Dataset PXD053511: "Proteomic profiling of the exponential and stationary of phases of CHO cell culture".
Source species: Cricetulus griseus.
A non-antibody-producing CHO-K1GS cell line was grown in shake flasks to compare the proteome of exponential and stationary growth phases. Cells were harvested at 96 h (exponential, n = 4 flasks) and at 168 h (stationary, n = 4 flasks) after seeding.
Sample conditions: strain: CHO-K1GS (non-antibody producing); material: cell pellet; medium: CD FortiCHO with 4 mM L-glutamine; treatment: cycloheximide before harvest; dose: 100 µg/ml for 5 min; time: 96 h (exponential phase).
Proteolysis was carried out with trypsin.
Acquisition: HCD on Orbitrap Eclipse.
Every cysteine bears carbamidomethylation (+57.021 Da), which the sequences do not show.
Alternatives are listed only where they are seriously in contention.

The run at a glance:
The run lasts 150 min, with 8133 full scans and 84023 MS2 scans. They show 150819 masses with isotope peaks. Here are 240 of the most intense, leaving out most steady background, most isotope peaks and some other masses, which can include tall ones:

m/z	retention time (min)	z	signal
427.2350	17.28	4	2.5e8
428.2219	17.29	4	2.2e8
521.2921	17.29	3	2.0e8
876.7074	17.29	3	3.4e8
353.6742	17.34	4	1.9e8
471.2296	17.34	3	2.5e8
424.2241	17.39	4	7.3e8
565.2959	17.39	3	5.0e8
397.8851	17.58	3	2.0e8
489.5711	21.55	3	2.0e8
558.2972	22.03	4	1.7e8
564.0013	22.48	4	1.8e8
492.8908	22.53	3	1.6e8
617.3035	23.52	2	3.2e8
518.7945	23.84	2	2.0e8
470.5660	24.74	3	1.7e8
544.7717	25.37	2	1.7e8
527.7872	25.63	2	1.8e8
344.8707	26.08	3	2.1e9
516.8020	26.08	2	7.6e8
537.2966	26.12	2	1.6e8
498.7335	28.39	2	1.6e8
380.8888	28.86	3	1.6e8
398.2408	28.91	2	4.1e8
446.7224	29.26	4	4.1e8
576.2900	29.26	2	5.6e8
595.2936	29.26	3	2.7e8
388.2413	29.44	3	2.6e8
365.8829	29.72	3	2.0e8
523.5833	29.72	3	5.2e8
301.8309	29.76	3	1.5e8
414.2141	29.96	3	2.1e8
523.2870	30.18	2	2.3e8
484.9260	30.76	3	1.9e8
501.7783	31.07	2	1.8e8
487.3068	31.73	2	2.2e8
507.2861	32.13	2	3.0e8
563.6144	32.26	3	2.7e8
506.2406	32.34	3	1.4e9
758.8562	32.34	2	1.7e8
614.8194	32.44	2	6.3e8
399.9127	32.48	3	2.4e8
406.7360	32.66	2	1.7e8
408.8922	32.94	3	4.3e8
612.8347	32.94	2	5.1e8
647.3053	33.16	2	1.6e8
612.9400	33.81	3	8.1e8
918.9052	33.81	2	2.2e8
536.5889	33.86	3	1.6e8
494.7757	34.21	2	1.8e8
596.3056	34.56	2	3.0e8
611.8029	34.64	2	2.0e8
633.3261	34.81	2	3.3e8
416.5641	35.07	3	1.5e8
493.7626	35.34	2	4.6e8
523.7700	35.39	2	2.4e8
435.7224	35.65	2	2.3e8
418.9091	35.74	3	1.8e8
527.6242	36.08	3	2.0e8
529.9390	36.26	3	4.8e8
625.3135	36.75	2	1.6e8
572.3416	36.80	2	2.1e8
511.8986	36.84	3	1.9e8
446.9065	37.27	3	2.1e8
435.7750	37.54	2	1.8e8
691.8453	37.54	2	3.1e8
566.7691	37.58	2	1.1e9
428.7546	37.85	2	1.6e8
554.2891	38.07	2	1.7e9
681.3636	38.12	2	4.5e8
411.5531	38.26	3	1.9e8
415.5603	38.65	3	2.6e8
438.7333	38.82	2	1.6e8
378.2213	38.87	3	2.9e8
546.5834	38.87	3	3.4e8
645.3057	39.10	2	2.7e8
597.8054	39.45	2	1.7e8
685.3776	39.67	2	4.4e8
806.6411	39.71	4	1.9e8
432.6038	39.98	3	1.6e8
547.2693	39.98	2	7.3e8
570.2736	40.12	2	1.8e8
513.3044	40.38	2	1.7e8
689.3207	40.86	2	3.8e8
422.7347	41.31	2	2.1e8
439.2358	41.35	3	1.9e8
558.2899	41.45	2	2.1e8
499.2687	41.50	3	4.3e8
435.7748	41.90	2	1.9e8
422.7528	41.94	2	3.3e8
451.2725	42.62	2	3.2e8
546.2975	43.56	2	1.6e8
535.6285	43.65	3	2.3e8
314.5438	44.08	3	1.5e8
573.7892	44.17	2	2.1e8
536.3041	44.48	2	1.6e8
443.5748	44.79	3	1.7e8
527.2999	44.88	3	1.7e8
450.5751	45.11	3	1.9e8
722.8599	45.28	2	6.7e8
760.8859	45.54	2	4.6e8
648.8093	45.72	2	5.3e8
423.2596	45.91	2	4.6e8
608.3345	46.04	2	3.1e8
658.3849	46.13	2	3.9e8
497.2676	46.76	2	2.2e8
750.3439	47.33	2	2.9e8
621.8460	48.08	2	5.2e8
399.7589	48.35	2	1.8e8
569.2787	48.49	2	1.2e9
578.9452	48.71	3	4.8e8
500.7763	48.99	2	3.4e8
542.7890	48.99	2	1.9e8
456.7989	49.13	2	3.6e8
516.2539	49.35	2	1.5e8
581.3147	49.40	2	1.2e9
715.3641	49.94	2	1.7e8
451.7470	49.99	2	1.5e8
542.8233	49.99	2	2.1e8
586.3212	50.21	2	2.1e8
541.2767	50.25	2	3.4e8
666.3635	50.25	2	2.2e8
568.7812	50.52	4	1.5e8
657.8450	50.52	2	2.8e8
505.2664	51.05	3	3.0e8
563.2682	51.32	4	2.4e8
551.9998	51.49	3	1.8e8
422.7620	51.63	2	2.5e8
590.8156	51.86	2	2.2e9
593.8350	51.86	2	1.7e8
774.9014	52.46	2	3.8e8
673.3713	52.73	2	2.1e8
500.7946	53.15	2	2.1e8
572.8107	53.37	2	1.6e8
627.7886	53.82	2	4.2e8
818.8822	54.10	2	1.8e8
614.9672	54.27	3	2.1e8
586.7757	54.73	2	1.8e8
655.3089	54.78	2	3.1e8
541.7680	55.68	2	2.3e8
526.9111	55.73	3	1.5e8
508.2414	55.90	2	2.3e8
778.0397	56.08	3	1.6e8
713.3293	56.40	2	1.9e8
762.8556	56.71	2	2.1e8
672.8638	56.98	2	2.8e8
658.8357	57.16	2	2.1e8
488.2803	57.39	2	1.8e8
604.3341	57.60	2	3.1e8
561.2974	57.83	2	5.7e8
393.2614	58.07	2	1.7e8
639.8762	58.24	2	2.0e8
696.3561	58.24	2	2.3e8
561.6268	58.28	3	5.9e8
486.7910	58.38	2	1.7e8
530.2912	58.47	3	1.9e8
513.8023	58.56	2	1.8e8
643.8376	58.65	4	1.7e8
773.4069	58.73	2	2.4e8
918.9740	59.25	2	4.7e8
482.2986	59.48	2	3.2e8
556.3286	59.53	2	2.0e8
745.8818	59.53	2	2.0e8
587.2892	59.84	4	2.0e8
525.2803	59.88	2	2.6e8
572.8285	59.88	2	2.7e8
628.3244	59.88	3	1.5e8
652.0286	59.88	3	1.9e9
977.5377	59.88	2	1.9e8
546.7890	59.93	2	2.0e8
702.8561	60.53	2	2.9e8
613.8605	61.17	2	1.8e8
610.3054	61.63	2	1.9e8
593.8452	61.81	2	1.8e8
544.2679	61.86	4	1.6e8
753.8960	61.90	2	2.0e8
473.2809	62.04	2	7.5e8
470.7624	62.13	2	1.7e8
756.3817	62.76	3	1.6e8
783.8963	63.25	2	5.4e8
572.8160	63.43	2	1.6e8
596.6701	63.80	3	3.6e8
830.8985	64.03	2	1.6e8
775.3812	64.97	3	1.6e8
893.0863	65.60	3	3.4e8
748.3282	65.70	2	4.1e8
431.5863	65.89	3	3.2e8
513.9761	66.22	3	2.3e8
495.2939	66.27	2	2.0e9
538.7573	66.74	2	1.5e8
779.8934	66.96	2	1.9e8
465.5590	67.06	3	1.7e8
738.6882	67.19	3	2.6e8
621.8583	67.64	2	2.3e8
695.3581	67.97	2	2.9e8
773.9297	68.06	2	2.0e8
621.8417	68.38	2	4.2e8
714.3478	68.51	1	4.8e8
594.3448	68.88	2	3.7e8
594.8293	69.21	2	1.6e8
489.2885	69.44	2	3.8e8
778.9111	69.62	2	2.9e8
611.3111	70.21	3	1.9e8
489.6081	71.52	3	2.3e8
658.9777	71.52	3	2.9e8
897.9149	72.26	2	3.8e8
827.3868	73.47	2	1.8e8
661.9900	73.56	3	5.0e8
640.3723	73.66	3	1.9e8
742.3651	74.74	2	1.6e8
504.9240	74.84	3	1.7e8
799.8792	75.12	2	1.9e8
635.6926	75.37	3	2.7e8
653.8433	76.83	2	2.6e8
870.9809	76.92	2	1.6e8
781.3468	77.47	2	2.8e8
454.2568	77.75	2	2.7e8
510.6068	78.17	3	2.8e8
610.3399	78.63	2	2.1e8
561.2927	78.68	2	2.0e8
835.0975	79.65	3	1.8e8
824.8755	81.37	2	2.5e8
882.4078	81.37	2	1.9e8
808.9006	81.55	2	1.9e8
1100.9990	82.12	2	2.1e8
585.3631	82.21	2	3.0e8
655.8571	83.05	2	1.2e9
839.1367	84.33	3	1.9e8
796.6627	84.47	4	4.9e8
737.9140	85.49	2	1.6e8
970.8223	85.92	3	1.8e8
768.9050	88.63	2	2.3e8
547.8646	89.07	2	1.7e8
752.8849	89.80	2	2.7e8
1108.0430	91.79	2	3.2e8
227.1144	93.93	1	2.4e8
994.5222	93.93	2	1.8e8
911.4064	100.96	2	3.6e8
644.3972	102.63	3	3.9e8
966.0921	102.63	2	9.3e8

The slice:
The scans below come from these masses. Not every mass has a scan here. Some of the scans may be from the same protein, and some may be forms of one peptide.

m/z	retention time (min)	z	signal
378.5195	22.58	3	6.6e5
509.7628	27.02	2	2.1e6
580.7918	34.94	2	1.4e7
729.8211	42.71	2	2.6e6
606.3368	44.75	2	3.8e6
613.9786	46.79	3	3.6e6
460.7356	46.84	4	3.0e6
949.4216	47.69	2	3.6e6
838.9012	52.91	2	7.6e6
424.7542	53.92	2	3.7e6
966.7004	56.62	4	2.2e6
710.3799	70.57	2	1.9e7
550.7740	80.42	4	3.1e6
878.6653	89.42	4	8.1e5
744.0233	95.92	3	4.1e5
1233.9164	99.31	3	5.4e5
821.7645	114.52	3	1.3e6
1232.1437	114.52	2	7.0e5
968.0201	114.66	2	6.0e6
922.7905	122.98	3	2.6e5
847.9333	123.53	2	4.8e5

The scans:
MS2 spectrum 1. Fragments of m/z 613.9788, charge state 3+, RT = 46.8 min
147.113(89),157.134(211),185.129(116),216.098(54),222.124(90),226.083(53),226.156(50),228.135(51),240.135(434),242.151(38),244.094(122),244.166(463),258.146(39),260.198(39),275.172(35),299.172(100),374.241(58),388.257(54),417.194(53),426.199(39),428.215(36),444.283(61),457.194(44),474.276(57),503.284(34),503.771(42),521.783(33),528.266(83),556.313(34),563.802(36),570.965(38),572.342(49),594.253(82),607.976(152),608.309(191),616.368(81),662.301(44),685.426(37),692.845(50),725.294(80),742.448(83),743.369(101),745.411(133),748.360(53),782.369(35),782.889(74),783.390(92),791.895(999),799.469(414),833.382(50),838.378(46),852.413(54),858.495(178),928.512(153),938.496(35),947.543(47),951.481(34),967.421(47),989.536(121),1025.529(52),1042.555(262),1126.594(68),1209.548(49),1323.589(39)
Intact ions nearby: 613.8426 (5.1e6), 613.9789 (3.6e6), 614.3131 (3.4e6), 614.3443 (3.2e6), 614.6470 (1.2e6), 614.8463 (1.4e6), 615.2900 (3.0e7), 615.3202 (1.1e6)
Peptide candidates:
  EKPTEEHMIELENLK (confidence 99%)
Matched peaks: 147.113 -> y(1); 216.098 -> internal-EN-28; 226.083 -> internal-EN-18; 226.156 -> internal-KP; 228.135 -> internal-NL; 240.135 -> b(2)-18; 244.094 -> internal-EN; 258.146 -> b(2); 260.198 -> y(2); 374.241 -> y(3); 417.194 -> b(7)-18(2+); 426.199 -> b(7)(2+); 457.194 -> internal-PTEE; 503.284 -> y(4); 528.266 -> y(13)(3+); 563.802 -> y(9)(2+); 570.965 -> y(14)(3+); 594.253 -> internal-PTEEH; 607.976 -> parent-18(3+); 608.309 -> parent-18(3+) 13C; 616.368 -> y(5); 692.845 -> y(11)(2+); 725.294 -> internal-PTEEHM; 743.369 -> y(12)(2+); 745.411 -> y(6); 782.889 -> y(13)-18(2+); 783.390 -> y(13)-18(2+) 13C; 791.895 -> y(13)(2+); 833.382 -> b(7)-18; 858.495 -> y(7); 989.536 -> y(8); 1126.594 -> y(9)
Likely interfering peptide: ALNEGGLQSIPK (2+), giving 185.129 -> b(2); 244.166 -> y(2); 299.172 -> b(3); 428.215 -> b(4); 444.283 -> y(4); 572.342 -> y(5); 685.426 -> y(6); 742.448 -> y(7); 799.469 -> y(8); 928.512 -> y(9); 1042.555 -> y(10)

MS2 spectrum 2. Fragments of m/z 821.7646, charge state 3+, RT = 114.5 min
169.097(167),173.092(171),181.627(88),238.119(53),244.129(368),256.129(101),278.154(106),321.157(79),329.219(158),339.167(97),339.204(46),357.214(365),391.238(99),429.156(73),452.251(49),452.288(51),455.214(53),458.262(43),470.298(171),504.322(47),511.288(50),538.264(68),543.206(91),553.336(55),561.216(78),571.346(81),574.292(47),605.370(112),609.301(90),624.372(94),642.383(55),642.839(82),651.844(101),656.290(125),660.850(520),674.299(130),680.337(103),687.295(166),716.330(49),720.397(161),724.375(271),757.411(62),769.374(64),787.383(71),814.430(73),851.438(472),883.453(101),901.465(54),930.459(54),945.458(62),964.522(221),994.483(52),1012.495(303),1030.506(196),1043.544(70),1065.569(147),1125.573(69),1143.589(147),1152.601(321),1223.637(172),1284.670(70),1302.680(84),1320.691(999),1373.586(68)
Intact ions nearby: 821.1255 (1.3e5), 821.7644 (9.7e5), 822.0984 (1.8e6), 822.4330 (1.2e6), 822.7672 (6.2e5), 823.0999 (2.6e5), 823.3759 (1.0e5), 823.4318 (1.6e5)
Peptide candidates:
  TAAIITADGSEIPASTLMDTLLMK (confidence 99%)
Matched peaks: 169.097 -> internal-PA; 173.092 -> b(2); 238.119 -> internal-PAS-18; 244.129 -> b(3); 256.129 -> internal-PAS; 278.154 -> y(2); 329.219 -> a(4); 339.204 -> b(4)-18; 357.214 -> b(4); 391.238 -> y(3); 452.288 -> b(5)-18; 470.298 -> b(5); 504.322 -> y(4); 553.336 -> b(6)-18; 571.346 -> b(6); 605.370 -> y(5); 624.372 -> b(7)-18; 642.383 -> b(7); 651.844 -> y(12)-18(2+); 660.850 -> y(12)(2+); 720.397 -> y(6); 757.411 -> b(8); 814.430 -> b(9); 851.438 -> y(7); 883.453 -> b(10)-18; 901.465 -> b(10); 964.522 -> y(8); 1012.495 -> b(11)-18; 1030.506 -> b(11); 1065.569 -> y(9); 1125.573 -> b(12)-18; 1143.589 -> b(12); 1152.601 -> y(10); 1223.637 -> y(11); 1302.680 -> y(12)-18; 1320.691 -> y(12)

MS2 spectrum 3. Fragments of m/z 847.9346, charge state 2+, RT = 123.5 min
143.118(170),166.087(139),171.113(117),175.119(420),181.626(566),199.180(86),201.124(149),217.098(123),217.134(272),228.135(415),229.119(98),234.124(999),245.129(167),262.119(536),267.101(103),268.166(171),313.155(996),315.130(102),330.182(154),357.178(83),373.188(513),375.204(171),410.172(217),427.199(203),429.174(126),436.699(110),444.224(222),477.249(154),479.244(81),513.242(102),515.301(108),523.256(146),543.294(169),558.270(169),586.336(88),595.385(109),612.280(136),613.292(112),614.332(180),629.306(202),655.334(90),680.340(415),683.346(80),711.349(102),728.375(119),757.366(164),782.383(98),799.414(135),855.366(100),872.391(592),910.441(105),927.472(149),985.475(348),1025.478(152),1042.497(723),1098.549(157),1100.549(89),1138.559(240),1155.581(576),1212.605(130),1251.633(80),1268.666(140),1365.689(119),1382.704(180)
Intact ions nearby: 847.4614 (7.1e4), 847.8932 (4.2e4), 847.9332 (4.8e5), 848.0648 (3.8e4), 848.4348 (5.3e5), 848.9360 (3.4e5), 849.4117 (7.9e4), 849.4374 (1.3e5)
Peptide candidates:
  GLPFQANAQDIINFF (confidence 99%)
Matched peaks: 143.118 -> a(2); 166.087 -> y(1); 171.113 -> b(2); 268.166 -> b(3); 313.155 -> y(2); 315.130 -> internal-AQD; 357.178 -> internal-QDI; 373.188 -> internal-PFQ; 375.204 -> internal-INF; 410.172 -> y(3)-17; 427.199 -> y(3); 429.174 -> internal-NAQD; 444.224 -> internal-PFQA; 515.301 -> a(5); 523.256 -> y(4)-17; 543.294 -> b(5); 558.270 -> internal-PFQAN; 586.336 -> a(6); 614.332 -> b(6); 629.306 -> internal-PFQANA; 711.349 -> b(7)-17; 728.375 -> b(7); 782.383 -> b(8)-17; 799.414 -> b(8); 910.441 -> b(9)-17; 927.472 -> b(9); 1025.478 -> b(10)-17; 1042.497 -> b(10); 1138.559 -> b(11)-17; 1155.581 -> b(11); 1251.633 -> b(12)-17; 1268.666 -> b(12); 1365.689 -> b(13)-17; 1382.704 -> b(13)

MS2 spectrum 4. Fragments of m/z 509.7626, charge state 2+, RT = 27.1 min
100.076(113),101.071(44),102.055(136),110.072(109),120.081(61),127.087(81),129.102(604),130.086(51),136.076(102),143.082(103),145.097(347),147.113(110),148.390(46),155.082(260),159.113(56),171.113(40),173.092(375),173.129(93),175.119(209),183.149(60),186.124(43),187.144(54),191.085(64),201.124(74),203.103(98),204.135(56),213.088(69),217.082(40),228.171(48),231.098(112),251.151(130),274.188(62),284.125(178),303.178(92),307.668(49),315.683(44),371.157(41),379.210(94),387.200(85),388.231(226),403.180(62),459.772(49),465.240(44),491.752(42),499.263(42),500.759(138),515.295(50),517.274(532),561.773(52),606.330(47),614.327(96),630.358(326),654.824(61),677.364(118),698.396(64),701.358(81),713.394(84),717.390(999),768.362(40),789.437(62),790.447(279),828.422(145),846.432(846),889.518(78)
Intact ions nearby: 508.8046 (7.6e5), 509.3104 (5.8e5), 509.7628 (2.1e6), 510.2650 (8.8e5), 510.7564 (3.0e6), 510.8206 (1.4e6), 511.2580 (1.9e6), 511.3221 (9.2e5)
Peptide candidates:
  ATESLENVR (confidence 99%)
Matched peaks: 102.055 -> imm E; 145.097 -> a(2); 155.082 -> b(2)-18; 173.092 -> b(2); 173.129 -> internal-SL-28; 175.119 -> y(1); 201.124 -> internal-SL; 203.103 -> internal-TE-28; 213.088 -> internal-TE-18; 217.082 -> internal-ES; 231.098 -> internal-TE; 274.188 -> y(2); 284.125 -> b(3)-18; 315.683 -> y(5)(2+); 371.157 -> b(4)-18; 388.231 -> y(3); 465.240 -> y(8)-18(2+); 499.263 -> y(4)-18; 500.759 -> parent-18(2+); 517.274 -> y(4); 630.358 -> y(5); 717.390 -> y(6); 828.422 -> y(7)-18; 846.432 -> y(7)

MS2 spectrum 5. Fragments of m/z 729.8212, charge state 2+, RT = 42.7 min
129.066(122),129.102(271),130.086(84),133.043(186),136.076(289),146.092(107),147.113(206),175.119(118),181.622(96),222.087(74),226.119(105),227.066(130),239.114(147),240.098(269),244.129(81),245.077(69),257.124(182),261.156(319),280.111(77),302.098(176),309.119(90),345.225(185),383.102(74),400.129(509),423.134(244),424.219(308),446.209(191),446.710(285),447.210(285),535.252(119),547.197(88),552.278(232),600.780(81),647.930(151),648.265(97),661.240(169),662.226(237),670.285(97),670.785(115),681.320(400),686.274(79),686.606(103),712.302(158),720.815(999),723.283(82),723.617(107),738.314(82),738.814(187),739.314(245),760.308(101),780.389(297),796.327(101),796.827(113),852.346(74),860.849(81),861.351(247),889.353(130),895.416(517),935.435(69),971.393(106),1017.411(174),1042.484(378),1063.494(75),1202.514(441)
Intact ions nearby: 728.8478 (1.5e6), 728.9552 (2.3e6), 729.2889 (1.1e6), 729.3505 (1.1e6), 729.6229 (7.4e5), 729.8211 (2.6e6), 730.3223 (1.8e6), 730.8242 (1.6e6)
Peptide candidates:
  QQCFDVEQYNK (confidence 99%)
Matched peaks: 129.102 -> y(1)-18; 130.086 -> y(1)-17; 133.043 -> imm C(cam); 136.076 -> imm Y; 147.113 -> y(1); 239.114 -> b(2)-18; 240.098 -> b(2)-17; 244.129 -> y(2)-17; 257.124 -> b(2); 261.156 -> y(2); 400.129 -> b(3)-17; 423.134 -> internal-CFD; 424.219 -> y(3); 535.252 -> y(4)-17; 547.197 -> b(4)-17; 552.278 -> y(4); 661.240 -> b(5)-18; 662.226 -> b(5)-17; 681.320 -> y(5); 720.815 -> parent-18(2+); 760.308 -> b(6)-18; 780.389 -> y(6); 889.353 -> b(7)-18; 895.416 -> y(7); 1017.411 -> b(8)-18; 1042.484 -> y(8); 1202.514 -> y(9)

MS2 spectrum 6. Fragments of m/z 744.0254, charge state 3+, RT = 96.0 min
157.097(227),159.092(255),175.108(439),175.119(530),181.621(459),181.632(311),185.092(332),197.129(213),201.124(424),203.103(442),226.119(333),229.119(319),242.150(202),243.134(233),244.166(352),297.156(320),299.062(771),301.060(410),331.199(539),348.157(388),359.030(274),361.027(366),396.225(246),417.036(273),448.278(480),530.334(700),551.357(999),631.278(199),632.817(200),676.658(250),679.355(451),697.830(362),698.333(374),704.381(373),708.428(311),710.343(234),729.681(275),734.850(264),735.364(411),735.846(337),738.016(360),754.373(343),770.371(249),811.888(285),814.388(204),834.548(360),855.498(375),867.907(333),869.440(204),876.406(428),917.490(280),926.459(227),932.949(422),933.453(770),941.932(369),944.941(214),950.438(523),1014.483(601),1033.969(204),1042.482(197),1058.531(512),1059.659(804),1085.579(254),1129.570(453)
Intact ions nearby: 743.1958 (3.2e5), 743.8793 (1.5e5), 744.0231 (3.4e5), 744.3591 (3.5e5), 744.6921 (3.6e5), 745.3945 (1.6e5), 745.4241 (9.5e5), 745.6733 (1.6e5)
Peptide candidates: not identified

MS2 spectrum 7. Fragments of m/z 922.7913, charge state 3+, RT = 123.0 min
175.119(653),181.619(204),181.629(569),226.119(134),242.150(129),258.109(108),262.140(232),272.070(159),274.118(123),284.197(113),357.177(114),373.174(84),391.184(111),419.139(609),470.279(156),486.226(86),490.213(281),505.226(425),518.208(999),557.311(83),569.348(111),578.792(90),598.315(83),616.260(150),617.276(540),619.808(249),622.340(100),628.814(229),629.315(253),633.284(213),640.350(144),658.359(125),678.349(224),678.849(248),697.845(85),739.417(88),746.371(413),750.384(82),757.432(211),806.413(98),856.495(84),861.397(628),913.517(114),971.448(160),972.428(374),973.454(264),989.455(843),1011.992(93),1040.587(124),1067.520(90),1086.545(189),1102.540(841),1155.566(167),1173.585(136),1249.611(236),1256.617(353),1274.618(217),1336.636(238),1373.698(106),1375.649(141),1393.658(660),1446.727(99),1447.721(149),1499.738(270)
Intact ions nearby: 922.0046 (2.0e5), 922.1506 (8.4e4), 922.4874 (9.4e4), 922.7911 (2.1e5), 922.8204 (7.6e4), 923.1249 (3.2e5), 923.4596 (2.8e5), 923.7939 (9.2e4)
Peptide candidates:
  CQ[Ammonia-loss]FVVKPMLSTVGSFLQDLQNEDK (confidence 75%)
Matched peaks: 242.150 -> internal-LQ; 262.140 -> y(2); 272.070 -> b(2); 357.177 -> internal-LQD; 373.174 -> y(3)-18; 391.184 -> y(3); 419.139 -> b(3); 470.279 -> internal-KPML; 486.226 -> y(8)-18(2+); 490.213 -> a(4); 505.226 -> y(4); 518.208 -> b(4); 616.260 -> y(5)-17; 617.276 -> b(5); 628.814 -> b(11)-18(2+); 629.315 -> b(11)-18(2+) 13C; 633.284 -> y(5); 678.349 -> b(12)-18(2+); 678.849 -> b(12)-18(2+) 13C; 746.371 -> y(6); 861.397 -> y(7); 971.448 -> y(8)-18; 972.428 -> y(8)-17; 989.455 -> y(8); 1086.545 -> b(9); 1102.540 -> y(9); 1155.566 -> b(10)-18; 1173.585 -> b(10); 1249.611 -> y(10); 1256.617 -> b(11)-18; 1274.618 -> b(11); 1336.636 -> y(11); 1373.698 -> b(12); 1375.649 -> y(12)-18; 1393.658 -> y(12); 1499.738 -> b(14)-18

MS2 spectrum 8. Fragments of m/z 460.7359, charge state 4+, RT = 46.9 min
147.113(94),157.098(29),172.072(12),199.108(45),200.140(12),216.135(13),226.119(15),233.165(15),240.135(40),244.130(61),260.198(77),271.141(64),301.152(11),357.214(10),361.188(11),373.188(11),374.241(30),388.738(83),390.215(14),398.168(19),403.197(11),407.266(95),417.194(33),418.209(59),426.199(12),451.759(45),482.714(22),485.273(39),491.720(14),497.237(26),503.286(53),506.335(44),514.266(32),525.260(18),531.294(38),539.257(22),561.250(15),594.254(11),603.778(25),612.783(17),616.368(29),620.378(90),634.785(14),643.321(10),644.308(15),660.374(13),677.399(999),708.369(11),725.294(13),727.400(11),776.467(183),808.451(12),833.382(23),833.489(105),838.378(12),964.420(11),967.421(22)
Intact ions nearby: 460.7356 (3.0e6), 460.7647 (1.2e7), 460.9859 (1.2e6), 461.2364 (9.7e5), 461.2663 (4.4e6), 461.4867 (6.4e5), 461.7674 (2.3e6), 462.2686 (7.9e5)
The same neutral mass as scan 1, at another charge and at about the same time. The peaks in common include scan 1's b(7)(2+), y(1), y(2), y(3), y(4) and y(5).
Peptide candidates:
  EKPTEEHMIELENLK (confidence 99%)
Matched peaks: 147.113 -> y(1); 240.135 -> b(2)-18; 260.198 -> y(2); 357.214 -> y(3)-17; 374.241 -> y(3); 417.194 -> b(7)-18(2+); 426.199 -> b(7)(2+); 482.714 -> b(8)-18(2+); 485.273 -> y(4)-18; 491.720 -> b(8)(2+); 503.286 -> y(4); 539.257 -> b(9)-18(2+); 603.778 -> b(10)-18(2+); 612.783 -> b(10)(2+); 616.368 -> y(5); 727.400 -> y(6)-18; 833.382 -> b(7)-18; 964.420 -> b(8)-18

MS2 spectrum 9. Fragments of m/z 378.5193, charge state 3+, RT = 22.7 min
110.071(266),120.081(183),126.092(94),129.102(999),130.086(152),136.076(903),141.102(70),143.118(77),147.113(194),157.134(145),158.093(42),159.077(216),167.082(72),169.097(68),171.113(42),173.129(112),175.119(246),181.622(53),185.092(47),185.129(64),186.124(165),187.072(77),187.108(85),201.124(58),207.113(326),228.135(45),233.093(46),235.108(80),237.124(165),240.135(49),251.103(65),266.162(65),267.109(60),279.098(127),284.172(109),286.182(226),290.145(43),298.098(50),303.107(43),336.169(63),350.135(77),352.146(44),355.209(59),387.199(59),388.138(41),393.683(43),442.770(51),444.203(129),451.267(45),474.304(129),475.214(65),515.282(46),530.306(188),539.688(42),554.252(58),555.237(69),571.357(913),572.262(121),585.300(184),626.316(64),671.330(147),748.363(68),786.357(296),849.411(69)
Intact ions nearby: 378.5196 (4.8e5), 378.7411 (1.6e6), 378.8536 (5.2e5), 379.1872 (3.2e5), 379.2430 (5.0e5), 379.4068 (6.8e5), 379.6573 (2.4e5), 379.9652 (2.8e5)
Peptide candidates:
  LAYDVQCHK (confidence 99%)
Matched peaks: 110.071 -> imm H; 129.102 -> y(1)-18; 130.086 -> y(1)-17; 136.076 -> imm Y; 147.113 -> y(1); 157.134 -> a(2); 185.129 -> b(2); 266.162 -> y(2)-18; 284.172 -> y(2); 336.169 -> y(5)(2+); 350.135 -> internal-AYD; 393.683 -> y(6)(2+); 444.203 -> y(3); 475.214 -> y(7)(2+); 554.252 -> y(4)-18; 555.237 -> y(4)-17; 572.262 -> y(4); 671.330 -> y(5); 786.357 -> y(6)

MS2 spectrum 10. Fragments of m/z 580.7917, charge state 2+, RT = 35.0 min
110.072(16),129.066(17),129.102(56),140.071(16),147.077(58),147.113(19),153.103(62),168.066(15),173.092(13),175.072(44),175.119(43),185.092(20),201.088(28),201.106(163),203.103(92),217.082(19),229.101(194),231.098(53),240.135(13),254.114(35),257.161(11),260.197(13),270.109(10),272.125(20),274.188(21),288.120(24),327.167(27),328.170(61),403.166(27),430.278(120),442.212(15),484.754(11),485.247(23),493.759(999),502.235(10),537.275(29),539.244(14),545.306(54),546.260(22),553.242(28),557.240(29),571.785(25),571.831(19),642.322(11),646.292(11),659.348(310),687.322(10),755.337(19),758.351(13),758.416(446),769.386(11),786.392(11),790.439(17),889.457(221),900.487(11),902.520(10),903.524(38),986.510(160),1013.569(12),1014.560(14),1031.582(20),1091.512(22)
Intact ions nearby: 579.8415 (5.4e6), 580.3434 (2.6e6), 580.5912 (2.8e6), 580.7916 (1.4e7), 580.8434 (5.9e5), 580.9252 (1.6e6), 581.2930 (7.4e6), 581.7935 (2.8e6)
Peptide candidates:
  SSPMVNDGVVR (confidence 99%)
Matched peaks: 147.077 -> a(2); 175.072 -> b(2); 175.119 -> y(1); 185.092 -> internal-SP; 201.106 -> internal-PM-28; 229.101 -> internal-PM; 254.114 -> b(3)-18; 257.161 -> y(2)-17; 272.125 -> b(3); 274.188 -> y(2); 328.170 -> internal-PMV; 403.166 -> b(4); 430.278 -> y(4); 442.212 -> internal-PMVN; 484.754 -> y(9)-18(2+); 485.247 -> y(9)-17(2+); 493.759 -> y(9)(2+); 502.235 -> b(5); 537.275 -> y(10)(2+); 545.306 -> y(5); 557.240 -> internal-PMVND; 571.785 -> parent-18(2+); 642.322 -> y(6)-17; 659.348 -> y(6); 758.416 -> y(7); 889.457 -> y(8); 986.510 -> y(9)

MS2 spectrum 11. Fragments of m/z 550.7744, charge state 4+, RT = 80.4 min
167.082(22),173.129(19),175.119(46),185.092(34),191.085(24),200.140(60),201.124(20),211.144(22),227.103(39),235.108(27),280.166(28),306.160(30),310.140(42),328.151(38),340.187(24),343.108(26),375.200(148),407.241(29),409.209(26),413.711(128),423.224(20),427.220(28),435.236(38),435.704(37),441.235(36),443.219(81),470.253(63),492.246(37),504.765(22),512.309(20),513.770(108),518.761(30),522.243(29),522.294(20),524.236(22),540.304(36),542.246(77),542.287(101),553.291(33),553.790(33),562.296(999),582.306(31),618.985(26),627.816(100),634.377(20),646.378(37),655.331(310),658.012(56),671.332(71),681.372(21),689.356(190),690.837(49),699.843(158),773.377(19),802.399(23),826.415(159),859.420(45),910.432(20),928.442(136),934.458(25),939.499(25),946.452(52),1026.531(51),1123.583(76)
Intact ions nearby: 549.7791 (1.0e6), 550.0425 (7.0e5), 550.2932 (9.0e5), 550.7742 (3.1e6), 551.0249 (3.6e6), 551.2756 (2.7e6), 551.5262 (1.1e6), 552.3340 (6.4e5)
Peptide candidates:
  LPETVDFGSMPSLHFVHMR (confidence 98%)
Matched peaks: 167.082 -> internal-PS-18; 173.129 -> internal-TV-28; 175.119 -> y(1); 185.092 -> internal-PS; 201.124 -> internal-TV; 211.144 -> b(2); 227.103 -> internal-PE; 306.160 -> y(2); 310.140 -> internal-PET-18; 328.151 -> internal-PET; 340.187 -> b(3); 375.200 -> y(9)(3+); 413.711 -> y(6)(2+); 423.224 -> b(4)-18; 427.220 -> internal-PETV; 435.236 -> internal-PSLH; 441.235 -> b(4); 443.219 -> y(3); 470.253 -> y(7)(2+); 504.765 -> y(8)-18(2+); 512.309 -> a(5); 513.770 -> y(8)(2+); 522.294 -> b(5)-18; 540.304 -> b(5); 542.246 -> internal-PETVD; 542.287 -> y(4); 553.291 -> y(9)-18(2+); 553.790 -> y(9)-18(2+) 13C; 562.296 -> y(9)(2+); 582.306 -> internal-PSLHF; 627.816 -> y(10)(2+); 655.331 -> b(6); 671.332 -> y(11)(2+); 681.372 -> internal-PSLHFV; 689.356 -> y(5); 690.837 -> y(12)-18(2+); 699.843 -> y(12)(2+); 773.377 -> y(13)(2+); 802.399 -> b(7); 826.415 -> y(6); 859.420 -> b(8); 928.442 -> b(9)-18; 939.499 -> y(7); 946.452 -> b(9); 1026.531 -> y(8); 1123.583 -> y(9)

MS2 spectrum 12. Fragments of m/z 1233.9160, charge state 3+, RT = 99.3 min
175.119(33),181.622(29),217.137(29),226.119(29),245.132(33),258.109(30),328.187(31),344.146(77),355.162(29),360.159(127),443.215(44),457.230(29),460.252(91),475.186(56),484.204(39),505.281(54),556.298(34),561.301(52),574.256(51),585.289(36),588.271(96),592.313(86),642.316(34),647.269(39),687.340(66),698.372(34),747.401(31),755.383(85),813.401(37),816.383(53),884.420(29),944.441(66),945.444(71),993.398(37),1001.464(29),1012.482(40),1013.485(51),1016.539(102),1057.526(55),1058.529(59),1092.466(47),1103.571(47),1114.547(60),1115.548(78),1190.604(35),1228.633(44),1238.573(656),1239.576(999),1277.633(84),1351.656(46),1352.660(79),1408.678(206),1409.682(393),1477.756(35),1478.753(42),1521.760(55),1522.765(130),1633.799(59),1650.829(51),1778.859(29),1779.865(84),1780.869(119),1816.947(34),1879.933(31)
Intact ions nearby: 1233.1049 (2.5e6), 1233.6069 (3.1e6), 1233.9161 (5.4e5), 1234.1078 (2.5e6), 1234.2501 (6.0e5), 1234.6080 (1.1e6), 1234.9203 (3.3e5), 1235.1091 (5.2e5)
Peptide candidates:
  DMSASEGASPASLMAMGTTSPQLSLSSSPTASVTPSTR with an M+1 precursor (confidence 60%)
Matched peaks: 175.119 -> y(1); 258.109 -> internal-EGA; 460.252 -> y(4); 561.301 -> y(5); 747.401 -> y(7); 1016.539 -> y(10); 1103.571 -> y(11); 1190.604 -> y(12); 1277.633 -> y(13); 1477.756 -> y(15); 1478.753 -> y(15) 13C

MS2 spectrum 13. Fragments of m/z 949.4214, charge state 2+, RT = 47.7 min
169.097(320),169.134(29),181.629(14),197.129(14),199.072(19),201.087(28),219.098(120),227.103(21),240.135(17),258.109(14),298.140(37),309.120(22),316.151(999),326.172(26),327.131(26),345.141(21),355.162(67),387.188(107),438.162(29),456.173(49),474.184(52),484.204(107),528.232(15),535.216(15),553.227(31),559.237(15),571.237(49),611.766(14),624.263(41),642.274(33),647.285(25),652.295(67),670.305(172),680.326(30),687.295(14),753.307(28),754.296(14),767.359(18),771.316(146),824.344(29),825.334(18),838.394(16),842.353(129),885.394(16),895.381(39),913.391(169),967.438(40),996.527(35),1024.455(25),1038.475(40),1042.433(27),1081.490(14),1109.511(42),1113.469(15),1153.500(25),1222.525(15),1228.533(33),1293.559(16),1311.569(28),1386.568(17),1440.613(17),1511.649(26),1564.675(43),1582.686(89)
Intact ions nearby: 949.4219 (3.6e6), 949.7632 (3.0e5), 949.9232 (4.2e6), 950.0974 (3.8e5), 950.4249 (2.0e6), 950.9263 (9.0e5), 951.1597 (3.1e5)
Peptide candidates:
  EAGSEPVPEQESAEAAPAE (confidence 99%)
Matched peaks: 169.097 -> internal-AP; 169.134 -> internal-PV-28; 197.129 -> internal-PV; 201.087 -> b(2); 219.098 -> y(2); 227.103 -> internal-EP; 240.135 -> internal-AAP; 258.109 -> b(3); 298.140 -> y(3)-18; 316.151 -> y(3); 326.172 -> internal-EPV; 327.131 -> b(4)-18; 345.141 -> b(4); 355.162 -> internal-PEQ; 387.188 -> y(4); 456.173 -> b(5)-18; 474.184 -> b(5); 484.204 -> internal-PEQE; 553.227 -> b(6)-18; 571.237 -> b(6); 642.274 -> internal-PEQESA; 652.295 -> b(7)-18; 670.305 -> b(7); 680.326 -> internal-PVPEQE; 767.359 -> b(8); 1024.455 -> b(10); 1113.469 -> y(11)-18; 1153.500 -> b(11); 1222.525 -> b(12)-18; 1228.533 -> y(12); 1293.559 -> b(13)-18; 1311.569 -> b(13); 1440.613 -> b(14); 1511.649 -> b(15); 1564.675 -> b(16)-18; 1582.686 -> b(16)

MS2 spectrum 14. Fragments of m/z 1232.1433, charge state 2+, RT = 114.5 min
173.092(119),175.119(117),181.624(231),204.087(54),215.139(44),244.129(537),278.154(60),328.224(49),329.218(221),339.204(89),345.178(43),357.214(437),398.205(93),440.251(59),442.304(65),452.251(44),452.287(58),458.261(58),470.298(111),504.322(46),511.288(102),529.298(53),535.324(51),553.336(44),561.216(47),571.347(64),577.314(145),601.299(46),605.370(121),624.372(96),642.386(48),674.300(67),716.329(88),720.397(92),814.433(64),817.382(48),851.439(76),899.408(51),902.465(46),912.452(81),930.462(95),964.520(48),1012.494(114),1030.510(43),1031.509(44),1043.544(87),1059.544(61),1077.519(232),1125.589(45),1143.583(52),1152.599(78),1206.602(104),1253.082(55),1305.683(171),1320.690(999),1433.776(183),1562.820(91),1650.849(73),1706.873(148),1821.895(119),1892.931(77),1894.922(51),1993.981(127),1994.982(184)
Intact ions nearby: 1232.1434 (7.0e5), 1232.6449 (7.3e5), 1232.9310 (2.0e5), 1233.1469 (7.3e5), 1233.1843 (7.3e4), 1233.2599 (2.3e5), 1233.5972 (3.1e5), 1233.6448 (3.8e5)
The same neutral mass as scan 2, in a different charge state and at about the same time. The peaks in common include that scan's y(2), y(4), y(5), y(6), y(7), y(8), y(10) and y(12).
Peptide candidates:
  TAAIITADGSEIPASTLMDTLLMK (confidence 99%)
Matched peaks: 173.092 -> b(2); 215.139 -> internal-IT; 244.129 -> b(3); 278.154 -> y(2); 328.224 -> internal-IIT; 329.218 -> a(4); 339.204 -> b(4)-18; 357.214 -> b(4); 442.304 -> a(5); 452.287 -> b(5)-18; 470.298 -> b(5); 504.322 -> y(4); 553.336 -> b(6)-18; 571.347 -> b(6); 601.299 -> internal-PASTLM; 605.370 -> y(5); 624.372 -> b(7)-18; 642.386 -> b(7); 720.397 -> y(6); 814.433 -> b(9); 851.439 -> y(7); 964.520 -> y(8); 1012.494 -> b(11)-18; 1030.510 -> b(11); 1031.509 -> b(11) 13C; 1125.589 -> b(12)-18; 1143.583 -> b(12); 1152.599 -> y(10); 1206.602 -> y(11)-17; 1320.690 -> y(12); 1433.776 -> y(13); 1562.820 -> y(14); 1706.873 -> y(16); 1821.895 -> y(17); 1892.931 -> y(18); 1993.981 -> y(19); 1994.982 -> y(19) 13C

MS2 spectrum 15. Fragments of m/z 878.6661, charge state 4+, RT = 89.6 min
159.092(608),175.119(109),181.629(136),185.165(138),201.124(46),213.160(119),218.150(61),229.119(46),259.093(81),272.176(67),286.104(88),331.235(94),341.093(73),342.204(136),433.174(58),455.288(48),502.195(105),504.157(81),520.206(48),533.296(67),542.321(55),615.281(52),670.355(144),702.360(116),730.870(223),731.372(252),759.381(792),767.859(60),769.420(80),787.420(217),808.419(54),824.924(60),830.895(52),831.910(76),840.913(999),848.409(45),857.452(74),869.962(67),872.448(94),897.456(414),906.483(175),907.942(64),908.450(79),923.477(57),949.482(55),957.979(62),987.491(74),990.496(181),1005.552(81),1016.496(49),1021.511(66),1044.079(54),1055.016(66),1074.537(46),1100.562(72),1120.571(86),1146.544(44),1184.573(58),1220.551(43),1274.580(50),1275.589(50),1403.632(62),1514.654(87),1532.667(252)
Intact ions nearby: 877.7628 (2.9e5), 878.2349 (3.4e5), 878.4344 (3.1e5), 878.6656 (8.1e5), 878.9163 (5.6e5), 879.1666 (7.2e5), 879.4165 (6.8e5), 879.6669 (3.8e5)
Peptide candidates:
  LVELSSGTGGDEEEEWLYGGPWDVHVHSDLAK (confidence 99%)
Matched peaks: 159.092 -> imm W; 185.165 -> a(2); 201.124 -> y(2)-17; 213.160 -> b(2); 218.150 -> y(2); 229.119 -> internal-VE; 259.093 -> internal-EE; 331.235 -> y(3); 342.204 -> b(3); 455.288 -> b(4); 533.296 -> y(5); 542.321 -> b(5); 670.355 -> y(6); 702.360 -> y(12)(2+); 730.870 -> y(13)(2+); 731.372 -> y(13)(2+) 13C; 759.381 -> y(14)(2+); 769.420 -> y(7); 787.420 -> b(8); 831.910 -> y(15)-18(2+); 840.913 -> y(15)(2+); 897.456 -> y(16)(2+); 906.483 -> y(8); 990.496 -> y(17)(2+); 1005.552 -> y(9); 1016.496 -> b(11); 1055.016 -> y(18)(2+); 1120.571 -> y(10); 1274.580 -> b(13); 1275.589 -> b(13) 13C; 1403.632 -> b(14); 1514.654 -> b(15)-18; 1532.667 -> b(15)

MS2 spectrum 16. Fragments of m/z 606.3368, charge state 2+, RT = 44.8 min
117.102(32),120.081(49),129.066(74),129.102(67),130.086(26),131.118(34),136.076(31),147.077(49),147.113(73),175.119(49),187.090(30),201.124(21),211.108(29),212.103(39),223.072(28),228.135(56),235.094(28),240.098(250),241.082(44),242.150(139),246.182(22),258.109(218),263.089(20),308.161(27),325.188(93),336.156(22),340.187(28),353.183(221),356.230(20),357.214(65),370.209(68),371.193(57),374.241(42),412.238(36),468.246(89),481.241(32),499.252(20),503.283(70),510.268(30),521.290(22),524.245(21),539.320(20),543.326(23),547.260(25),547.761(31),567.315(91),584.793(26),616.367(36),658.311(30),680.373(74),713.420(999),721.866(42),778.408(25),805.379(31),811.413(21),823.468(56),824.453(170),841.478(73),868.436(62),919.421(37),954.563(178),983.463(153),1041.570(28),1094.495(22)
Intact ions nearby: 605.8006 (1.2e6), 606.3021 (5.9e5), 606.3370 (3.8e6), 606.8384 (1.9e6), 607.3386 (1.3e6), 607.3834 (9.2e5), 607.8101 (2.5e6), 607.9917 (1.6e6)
Peptide candidates:
  EQLQPLEQVK (confidence 99%)
Matched peaks: 129.102 -> y(1)-18; 130.086 -> y(1)-17; 147.113 -> y(1); 228.135 -> internal-QV; 240.098 -> b(2)-18; 241.082 -> b(2)-17; 242.150 -> internal-QL; 246.182 -> y(2); 258.109 -> b(2); 340.187 -> internal-PLE; 353.183 -> b(3)-18; 356.230 -> y(3)-18; 357.214 -> y(6)(2+); 370.209 -> internal-QLQ; 371.193 -> b(3); 374.241 -> y(3); 412.238 -> y(7)-18(2+); 468.246 -> internal-QPLE; 481.241 -> b(4)-18; 499.252 -> b(4); 503.283 -> y(4); 567.315 -> internal-PLEQV; 616.367 -> y(5); 713.420 -> y(6); 823.468 -> y(7)-18; 824.453 -> y(7)-17; 841.478 -> y(7); 954.563 -> y(8)

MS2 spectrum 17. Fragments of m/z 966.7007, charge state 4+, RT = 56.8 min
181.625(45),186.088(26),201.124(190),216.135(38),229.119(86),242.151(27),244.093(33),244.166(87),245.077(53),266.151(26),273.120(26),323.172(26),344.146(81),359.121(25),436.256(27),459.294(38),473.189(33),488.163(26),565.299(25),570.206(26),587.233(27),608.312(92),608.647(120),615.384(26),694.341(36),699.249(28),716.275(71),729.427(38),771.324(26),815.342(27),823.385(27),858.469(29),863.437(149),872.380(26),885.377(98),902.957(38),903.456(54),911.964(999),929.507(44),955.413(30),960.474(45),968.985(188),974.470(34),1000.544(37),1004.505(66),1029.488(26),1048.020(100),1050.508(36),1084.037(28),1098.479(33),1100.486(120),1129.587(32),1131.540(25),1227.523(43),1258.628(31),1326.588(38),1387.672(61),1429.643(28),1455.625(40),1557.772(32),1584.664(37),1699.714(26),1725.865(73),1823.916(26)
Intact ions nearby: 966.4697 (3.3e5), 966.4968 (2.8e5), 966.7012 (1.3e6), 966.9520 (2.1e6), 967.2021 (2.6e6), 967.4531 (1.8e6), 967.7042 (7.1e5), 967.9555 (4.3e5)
Peptide candidates:
  DLDENEVERPEEENASANPPAGIEEEAAENGVSKPK (confidence 99%)
Matched peaks: 186.088 -> internal-NA; 201.124 -> a(2); 216.135 -> internal-SK; 229.119 -> b(2); 242.151 -> internal-AGI; 244.093 -> internal-EN; 244.166 -> y(2); 245.077 -> internal-DE; 266.151 -> internal-PPA; 273.120 -> internal-NAS; 323.172 -> internal-PPAG; 344.146 -> b(3); 359.121 -> internal-DEN; 436.256 -> internal-PPAGI; 459.294 -> y(4); 473.189 -> b(4); 488.163 -> internal-DENE; 565.299 -> y(11)(2+); 570.206 -> b(5)-17; 587.233 -> b(5); 608.312 -> y(18)(3+); 608.647 -> y(18)(3+) 13C; 615.384 -> y(6); 694.341 -> y(13)(2+); 699.249 -> b(6)-17; 716.275 -> b(6); 729.427 -> y(7); 815.342 -> b(7); 858.469 -> y(8); 863.437 -> y(17)(2+); 885.377 -> b(15)(2+); 902.957 -> y(18)-18(2+); 903.456 -> y(18)-17(2+); 911.964 -> y(18)(2+); 929.507 -> y(9); 955.413 -> b(17)-18(2+); 960.474 -> y(19)-17(2+); 968.985 -> y(19)(2+); 1000.544 -> y(10); 1004.505 -> y(20)(2+); 1048.020 -> y(21)(2+); 1100.486 -> b(9); 1129.587 -> y(11); 1258.628 -> y(12); 1326.588 -> b(11); 1387.672 -> y(13); 1455.625 -> b(12); 1557.772 -> y(15); 1584.664 -> b(13); 1725.865 -> y(17)

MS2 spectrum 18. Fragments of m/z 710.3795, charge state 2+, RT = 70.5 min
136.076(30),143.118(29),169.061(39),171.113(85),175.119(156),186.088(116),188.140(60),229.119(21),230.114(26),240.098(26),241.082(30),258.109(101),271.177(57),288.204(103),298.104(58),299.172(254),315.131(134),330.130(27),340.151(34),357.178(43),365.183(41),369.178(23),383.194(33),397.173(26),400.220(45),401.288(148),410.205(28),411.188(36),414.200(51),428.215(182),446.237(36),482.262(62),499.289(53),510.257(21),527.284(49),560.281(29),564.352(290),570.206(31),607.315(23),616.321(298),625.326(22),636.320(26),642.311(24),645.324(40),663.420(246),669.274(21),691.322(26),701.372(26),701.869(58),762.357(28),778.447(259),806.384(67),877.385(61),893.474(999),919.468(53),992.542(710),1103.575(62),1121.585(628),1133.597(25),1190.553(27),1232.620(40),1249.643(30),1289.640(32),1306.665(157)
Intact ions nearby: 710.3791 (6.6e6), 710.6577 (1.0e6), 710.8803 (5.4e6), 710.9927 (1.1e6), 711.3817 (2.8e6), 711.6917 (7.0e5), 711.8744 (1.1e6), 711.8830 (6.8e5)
Peptide candidates:
  LGQEVDDVYLIR (confidence 99%)
Matched peaks: 136.076 -> imm Y; 143.118 -> a(2); 171.113 -> b(2); 175.119 -> y(1); 186.088 -> internal-GQ; 229.119 -> internal-EV; 230.114 -> internal-QE-28; 240.098 -> internal-QE-18; 258.109 -> internal-QE; 271.177 -> a(3); 288.204 -> y(2); 299.172 -> b(3); 315.131 -> internal-GQE; 330.130 -> internal-VDD; 357.178 -> internal-QEV; 400.220 -> a(4); 401.288 -> y(3); 410.205 -> b(4)-18; 411.188 -> b(4)-17; 414.200 -> internal-GQEV; 428.215 -> b(4); 499.289 -> a(5); 510.257 -> b(5)-17; 527.284 -> b(5); 564.352 -> y(4); 616.321 -> y(10)-18(2+); 625.326 -> y(10)(2+); 642.311 -> b(6); 645.324 -> y(11)-17(2+); 663.420 -> y(5); 701.372 -> parent-18(2+); 701.869 -> parent-17(2+); 778.447 -> y(6); 893.474 -> y(7); 992.542 -> y(8); 1103.575 -> y(9)-18; 1121.585 -> y(9); 1232.620 -> y(10)-17; 1249.643 -> y(10); 1289.640 -> y(11)-17; 1306.665 -> y(11)
Likely interfering peptide: ETFGVNNTGYGIDAMNPSSR (3+), giving 446.237 -> y(4); 560.281 -> y(5); 691.322 -> y(6); 762.357 -> y(7); 877.385 -> y(8)

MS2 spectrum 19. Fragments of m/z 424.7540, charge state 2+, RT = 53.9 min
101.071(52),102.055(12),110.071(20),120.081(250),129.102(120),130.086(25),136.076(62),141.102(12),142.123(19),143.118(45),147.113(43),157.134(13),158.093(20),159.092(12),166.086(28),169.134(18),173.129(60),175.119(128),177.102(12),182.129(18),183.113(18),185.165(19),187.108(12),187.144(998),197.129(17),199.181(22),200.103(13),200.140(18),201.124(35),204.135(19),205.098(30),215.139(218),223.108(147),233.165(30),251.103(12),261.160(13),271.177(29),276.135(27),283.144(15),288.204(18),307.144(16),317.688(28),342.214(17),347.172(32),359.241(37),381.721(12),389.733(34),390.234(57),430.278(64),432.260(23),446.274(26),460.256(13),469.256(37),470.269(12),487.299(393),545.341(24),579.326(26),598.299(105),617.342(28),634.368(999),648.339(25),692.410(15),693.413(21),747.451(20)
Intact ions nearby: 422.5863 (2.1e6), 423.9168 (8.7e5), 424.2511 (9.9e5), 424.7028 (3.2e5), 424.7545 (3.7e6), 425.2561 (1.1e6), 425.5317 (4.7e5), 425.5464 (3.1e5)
Peptide candidates:
  TLFGAAIR (confidence 99%)
Matched peaks: 120.081 -> imm F; 158.093 -> y(1)-17; 175.119 -> y(1); 177.102 -> internal-FG-28; 187.144 -> a(2); 197.129 -> b(2)-18; 200.103 -> internal-GAA; 205.098 -> internal-FG; 215.139 -> b(2); 233.165 -> internal-LF-28; 261.160 -> internal-LF; 271.177 -> y(2)-17; 276.135 -> internal-FGA; 288.204 -> y(2); 317.688 -> y(6)(2+); 342.214 -> y(3)-17; 347.172 -> internal-FGAA; 359.241 -> y(3); 430.278 -> y(4); 470.269 -> y(5)-17; 487.299 -> y(5); 617.342 -> y(6)-17; 634.368 -> y(6); 747.451 -> y(7)

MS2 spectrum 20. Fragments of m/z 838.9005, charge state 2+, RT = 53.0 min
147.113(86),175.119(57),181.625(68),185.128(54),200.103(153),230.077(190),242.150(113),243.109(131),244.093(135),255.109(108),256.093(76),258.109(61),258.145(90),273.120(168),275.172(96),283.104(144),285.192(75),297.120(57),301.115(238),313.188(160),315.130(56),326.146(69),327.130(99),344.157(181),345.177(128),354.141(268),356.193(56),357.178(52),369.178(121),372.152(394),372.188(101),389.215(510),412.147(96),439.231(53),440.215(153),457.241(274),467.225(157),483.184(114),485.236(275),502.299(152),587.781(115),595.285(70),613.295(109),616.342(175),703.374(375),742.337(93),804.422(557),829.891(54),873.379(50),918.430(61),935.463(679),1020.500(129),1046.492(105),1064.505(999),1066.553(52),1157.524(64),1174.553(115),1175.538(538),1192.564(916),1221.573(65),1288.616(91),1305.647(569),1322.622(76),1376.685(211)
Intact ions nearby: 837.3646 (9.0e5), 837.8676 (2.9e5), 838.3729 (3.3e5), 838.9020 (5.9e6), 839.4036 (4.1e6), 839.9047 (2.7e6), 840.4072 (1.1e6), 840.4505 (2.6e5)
Peptide candidates:
  GDGAALQEMTSNINQK (confidence 99%)
Matched peaks: 147.113 -> y(1); 185.128 -> internal-AL; 200.103 -> internal-GAA; 230.077 -> b(3); 242.150 -> internal-LQ; 243.109 -> internal-NQ; 244.093 -> internal-DGA; 258.109 -> internal-QE; 258.145 -> y(2)-17; 273.120 -> a(4); 275.172 -> y(2); 283.104 -> b(4)-18; 301.115 -> b(4); 313.188 -> internal-ALQ; 315.130 -> internal-DGAA; 344.157 -> a(5); 354.141 -> b(5)-18; 356.193 -> internal-INQ; 372.152 -> b(5); 372.188 -> y(3)-17; 389.215 -> y(3); 457.241 -> a(6); 467.225 -> b(6)-18; 485.236 -> b(6); 502.299 -> y(4); 587.781 -> y(10)-18(2+); 595.285 -> b(7)-18; 613.295 -> b(7); 616.342 -> y(5); 703.374 -> y(6); 742.337 -> b(8); 804.422 -> y(7); 829.891 -> parent-18(2+); 873.379 -> b(9); 918.430 -> y(8)-17; 935.463 -> y(8); 1046.492 -> y(9)-18; 1064.505 -> y(9); 1174.553 -> y(10)-18; 1175.538 -> y(10)-17; 1192.564 -> y(10); 1288.616 -> y(11)-17; 1305.647 -> y(11); 1376.685 -> y(12)

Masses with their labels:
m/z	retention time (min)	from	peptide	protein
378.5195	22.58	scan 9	LAYDVQCHK	Calcium uniporter protein (A0A8C2M3L4)
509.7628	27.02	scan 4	ATESLENVR	Calcium uniporter protein (A0A8C2M3L4)
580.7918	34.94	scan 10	SSPMVNDGVVR	Grsf1
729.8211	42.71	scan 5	QQCFDVEQYNK	Calcium uniporter protein (A0A8C2M3L4)
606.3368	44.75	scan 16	EQLQPLEQVK	Calcium uniporter protein (A0A8C2M3L4)
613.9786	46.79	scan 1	EKPTEEHMIELENLK	Calcium uniporter protein (A0A8C2M3L4)
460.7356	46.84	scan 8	EKPTEEHMIELENLK	Calcium uniporter protein (A0A8C2M3L4)
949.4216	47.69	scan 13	EAGSEPVPEQESAEAAPAE	Fip1l1
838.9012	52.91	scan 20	GDGAALQEMTSNINQK	Tsr2
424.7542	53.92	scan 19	TLFGAAIR	Tsr2
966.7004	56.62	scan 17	DLDENEVERPEEENASANPPAGIEEEAAENGVSKPK	Fip1l1
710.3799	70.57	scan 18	LGQEVDDVYLIR	Grsf1
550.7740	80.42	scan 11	LPETVDFGSMPSLHFVHMR	Grsf1
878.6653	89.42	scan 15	LVELSSGTGGDEEEEWLYGGPWDVHVHSDLAK	Fip1l1
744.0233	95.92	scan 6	unknown	-
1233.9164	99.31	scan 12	DMSASEGASPASLMAMGTTSPQLSLSSSPTASVTPSTR with an M+1 precursor (uncertain)	Cytospin-A (A0A8C2MQX5), if the peptide is right
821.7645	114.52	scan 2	TAAIITADGSEIPASTLMDTLLMK	Calcium uniporter protein (A0A8C2M3L4)
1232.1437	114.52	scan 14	TAAIITADGSEIPASTLMDTLLMK	Calcium uniporter protein (A0A8C2M3L4)
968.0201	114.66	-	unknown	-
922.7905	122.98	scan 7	CQ[Ammonia-loss]FVVKPMLSTVGSFLQDLQNEDK (uncertain)	Calcium uniporter protein (A0A8C2M3L4), if the peptide is right
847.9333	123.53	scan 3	GLPFQANAQDIINFF	Grsf1

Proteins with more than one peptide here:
- Scans 1, 2, 4, 5, 8, 9, 14 and 16: 6 peptides of Calcium uniporter protein (A0A8C2M3L4). These scans cover residues 111-134, 143-151, 153-167, 199-208, 296-306 and 314-322 of its 337 residues. Scan 7 may belong here too.
- Scans 3, 10, 11 and 18: 4 peptides of G-rich sequence factor 1 (Grsf1, A0A8C2MPR8). These scans cover residues 141-152, 254-264 and 399-432 of its 491 residues.
- Scans 13, 15 and 17: 3 peptides of Pre-mRNA 3'-end-processing factor FIP1 (Fip1l1, A0A8C2MHX1). These scans cover residues 9-76 and 586-604 of its 604 residues.
- Scans 19 and 20: 2 peptides of Pre-rRNA-processing protein TSR2 homolog (Tsr2, A0A061HUT4). These scans cover residues 11-18 and 104-119 of its 203 residues.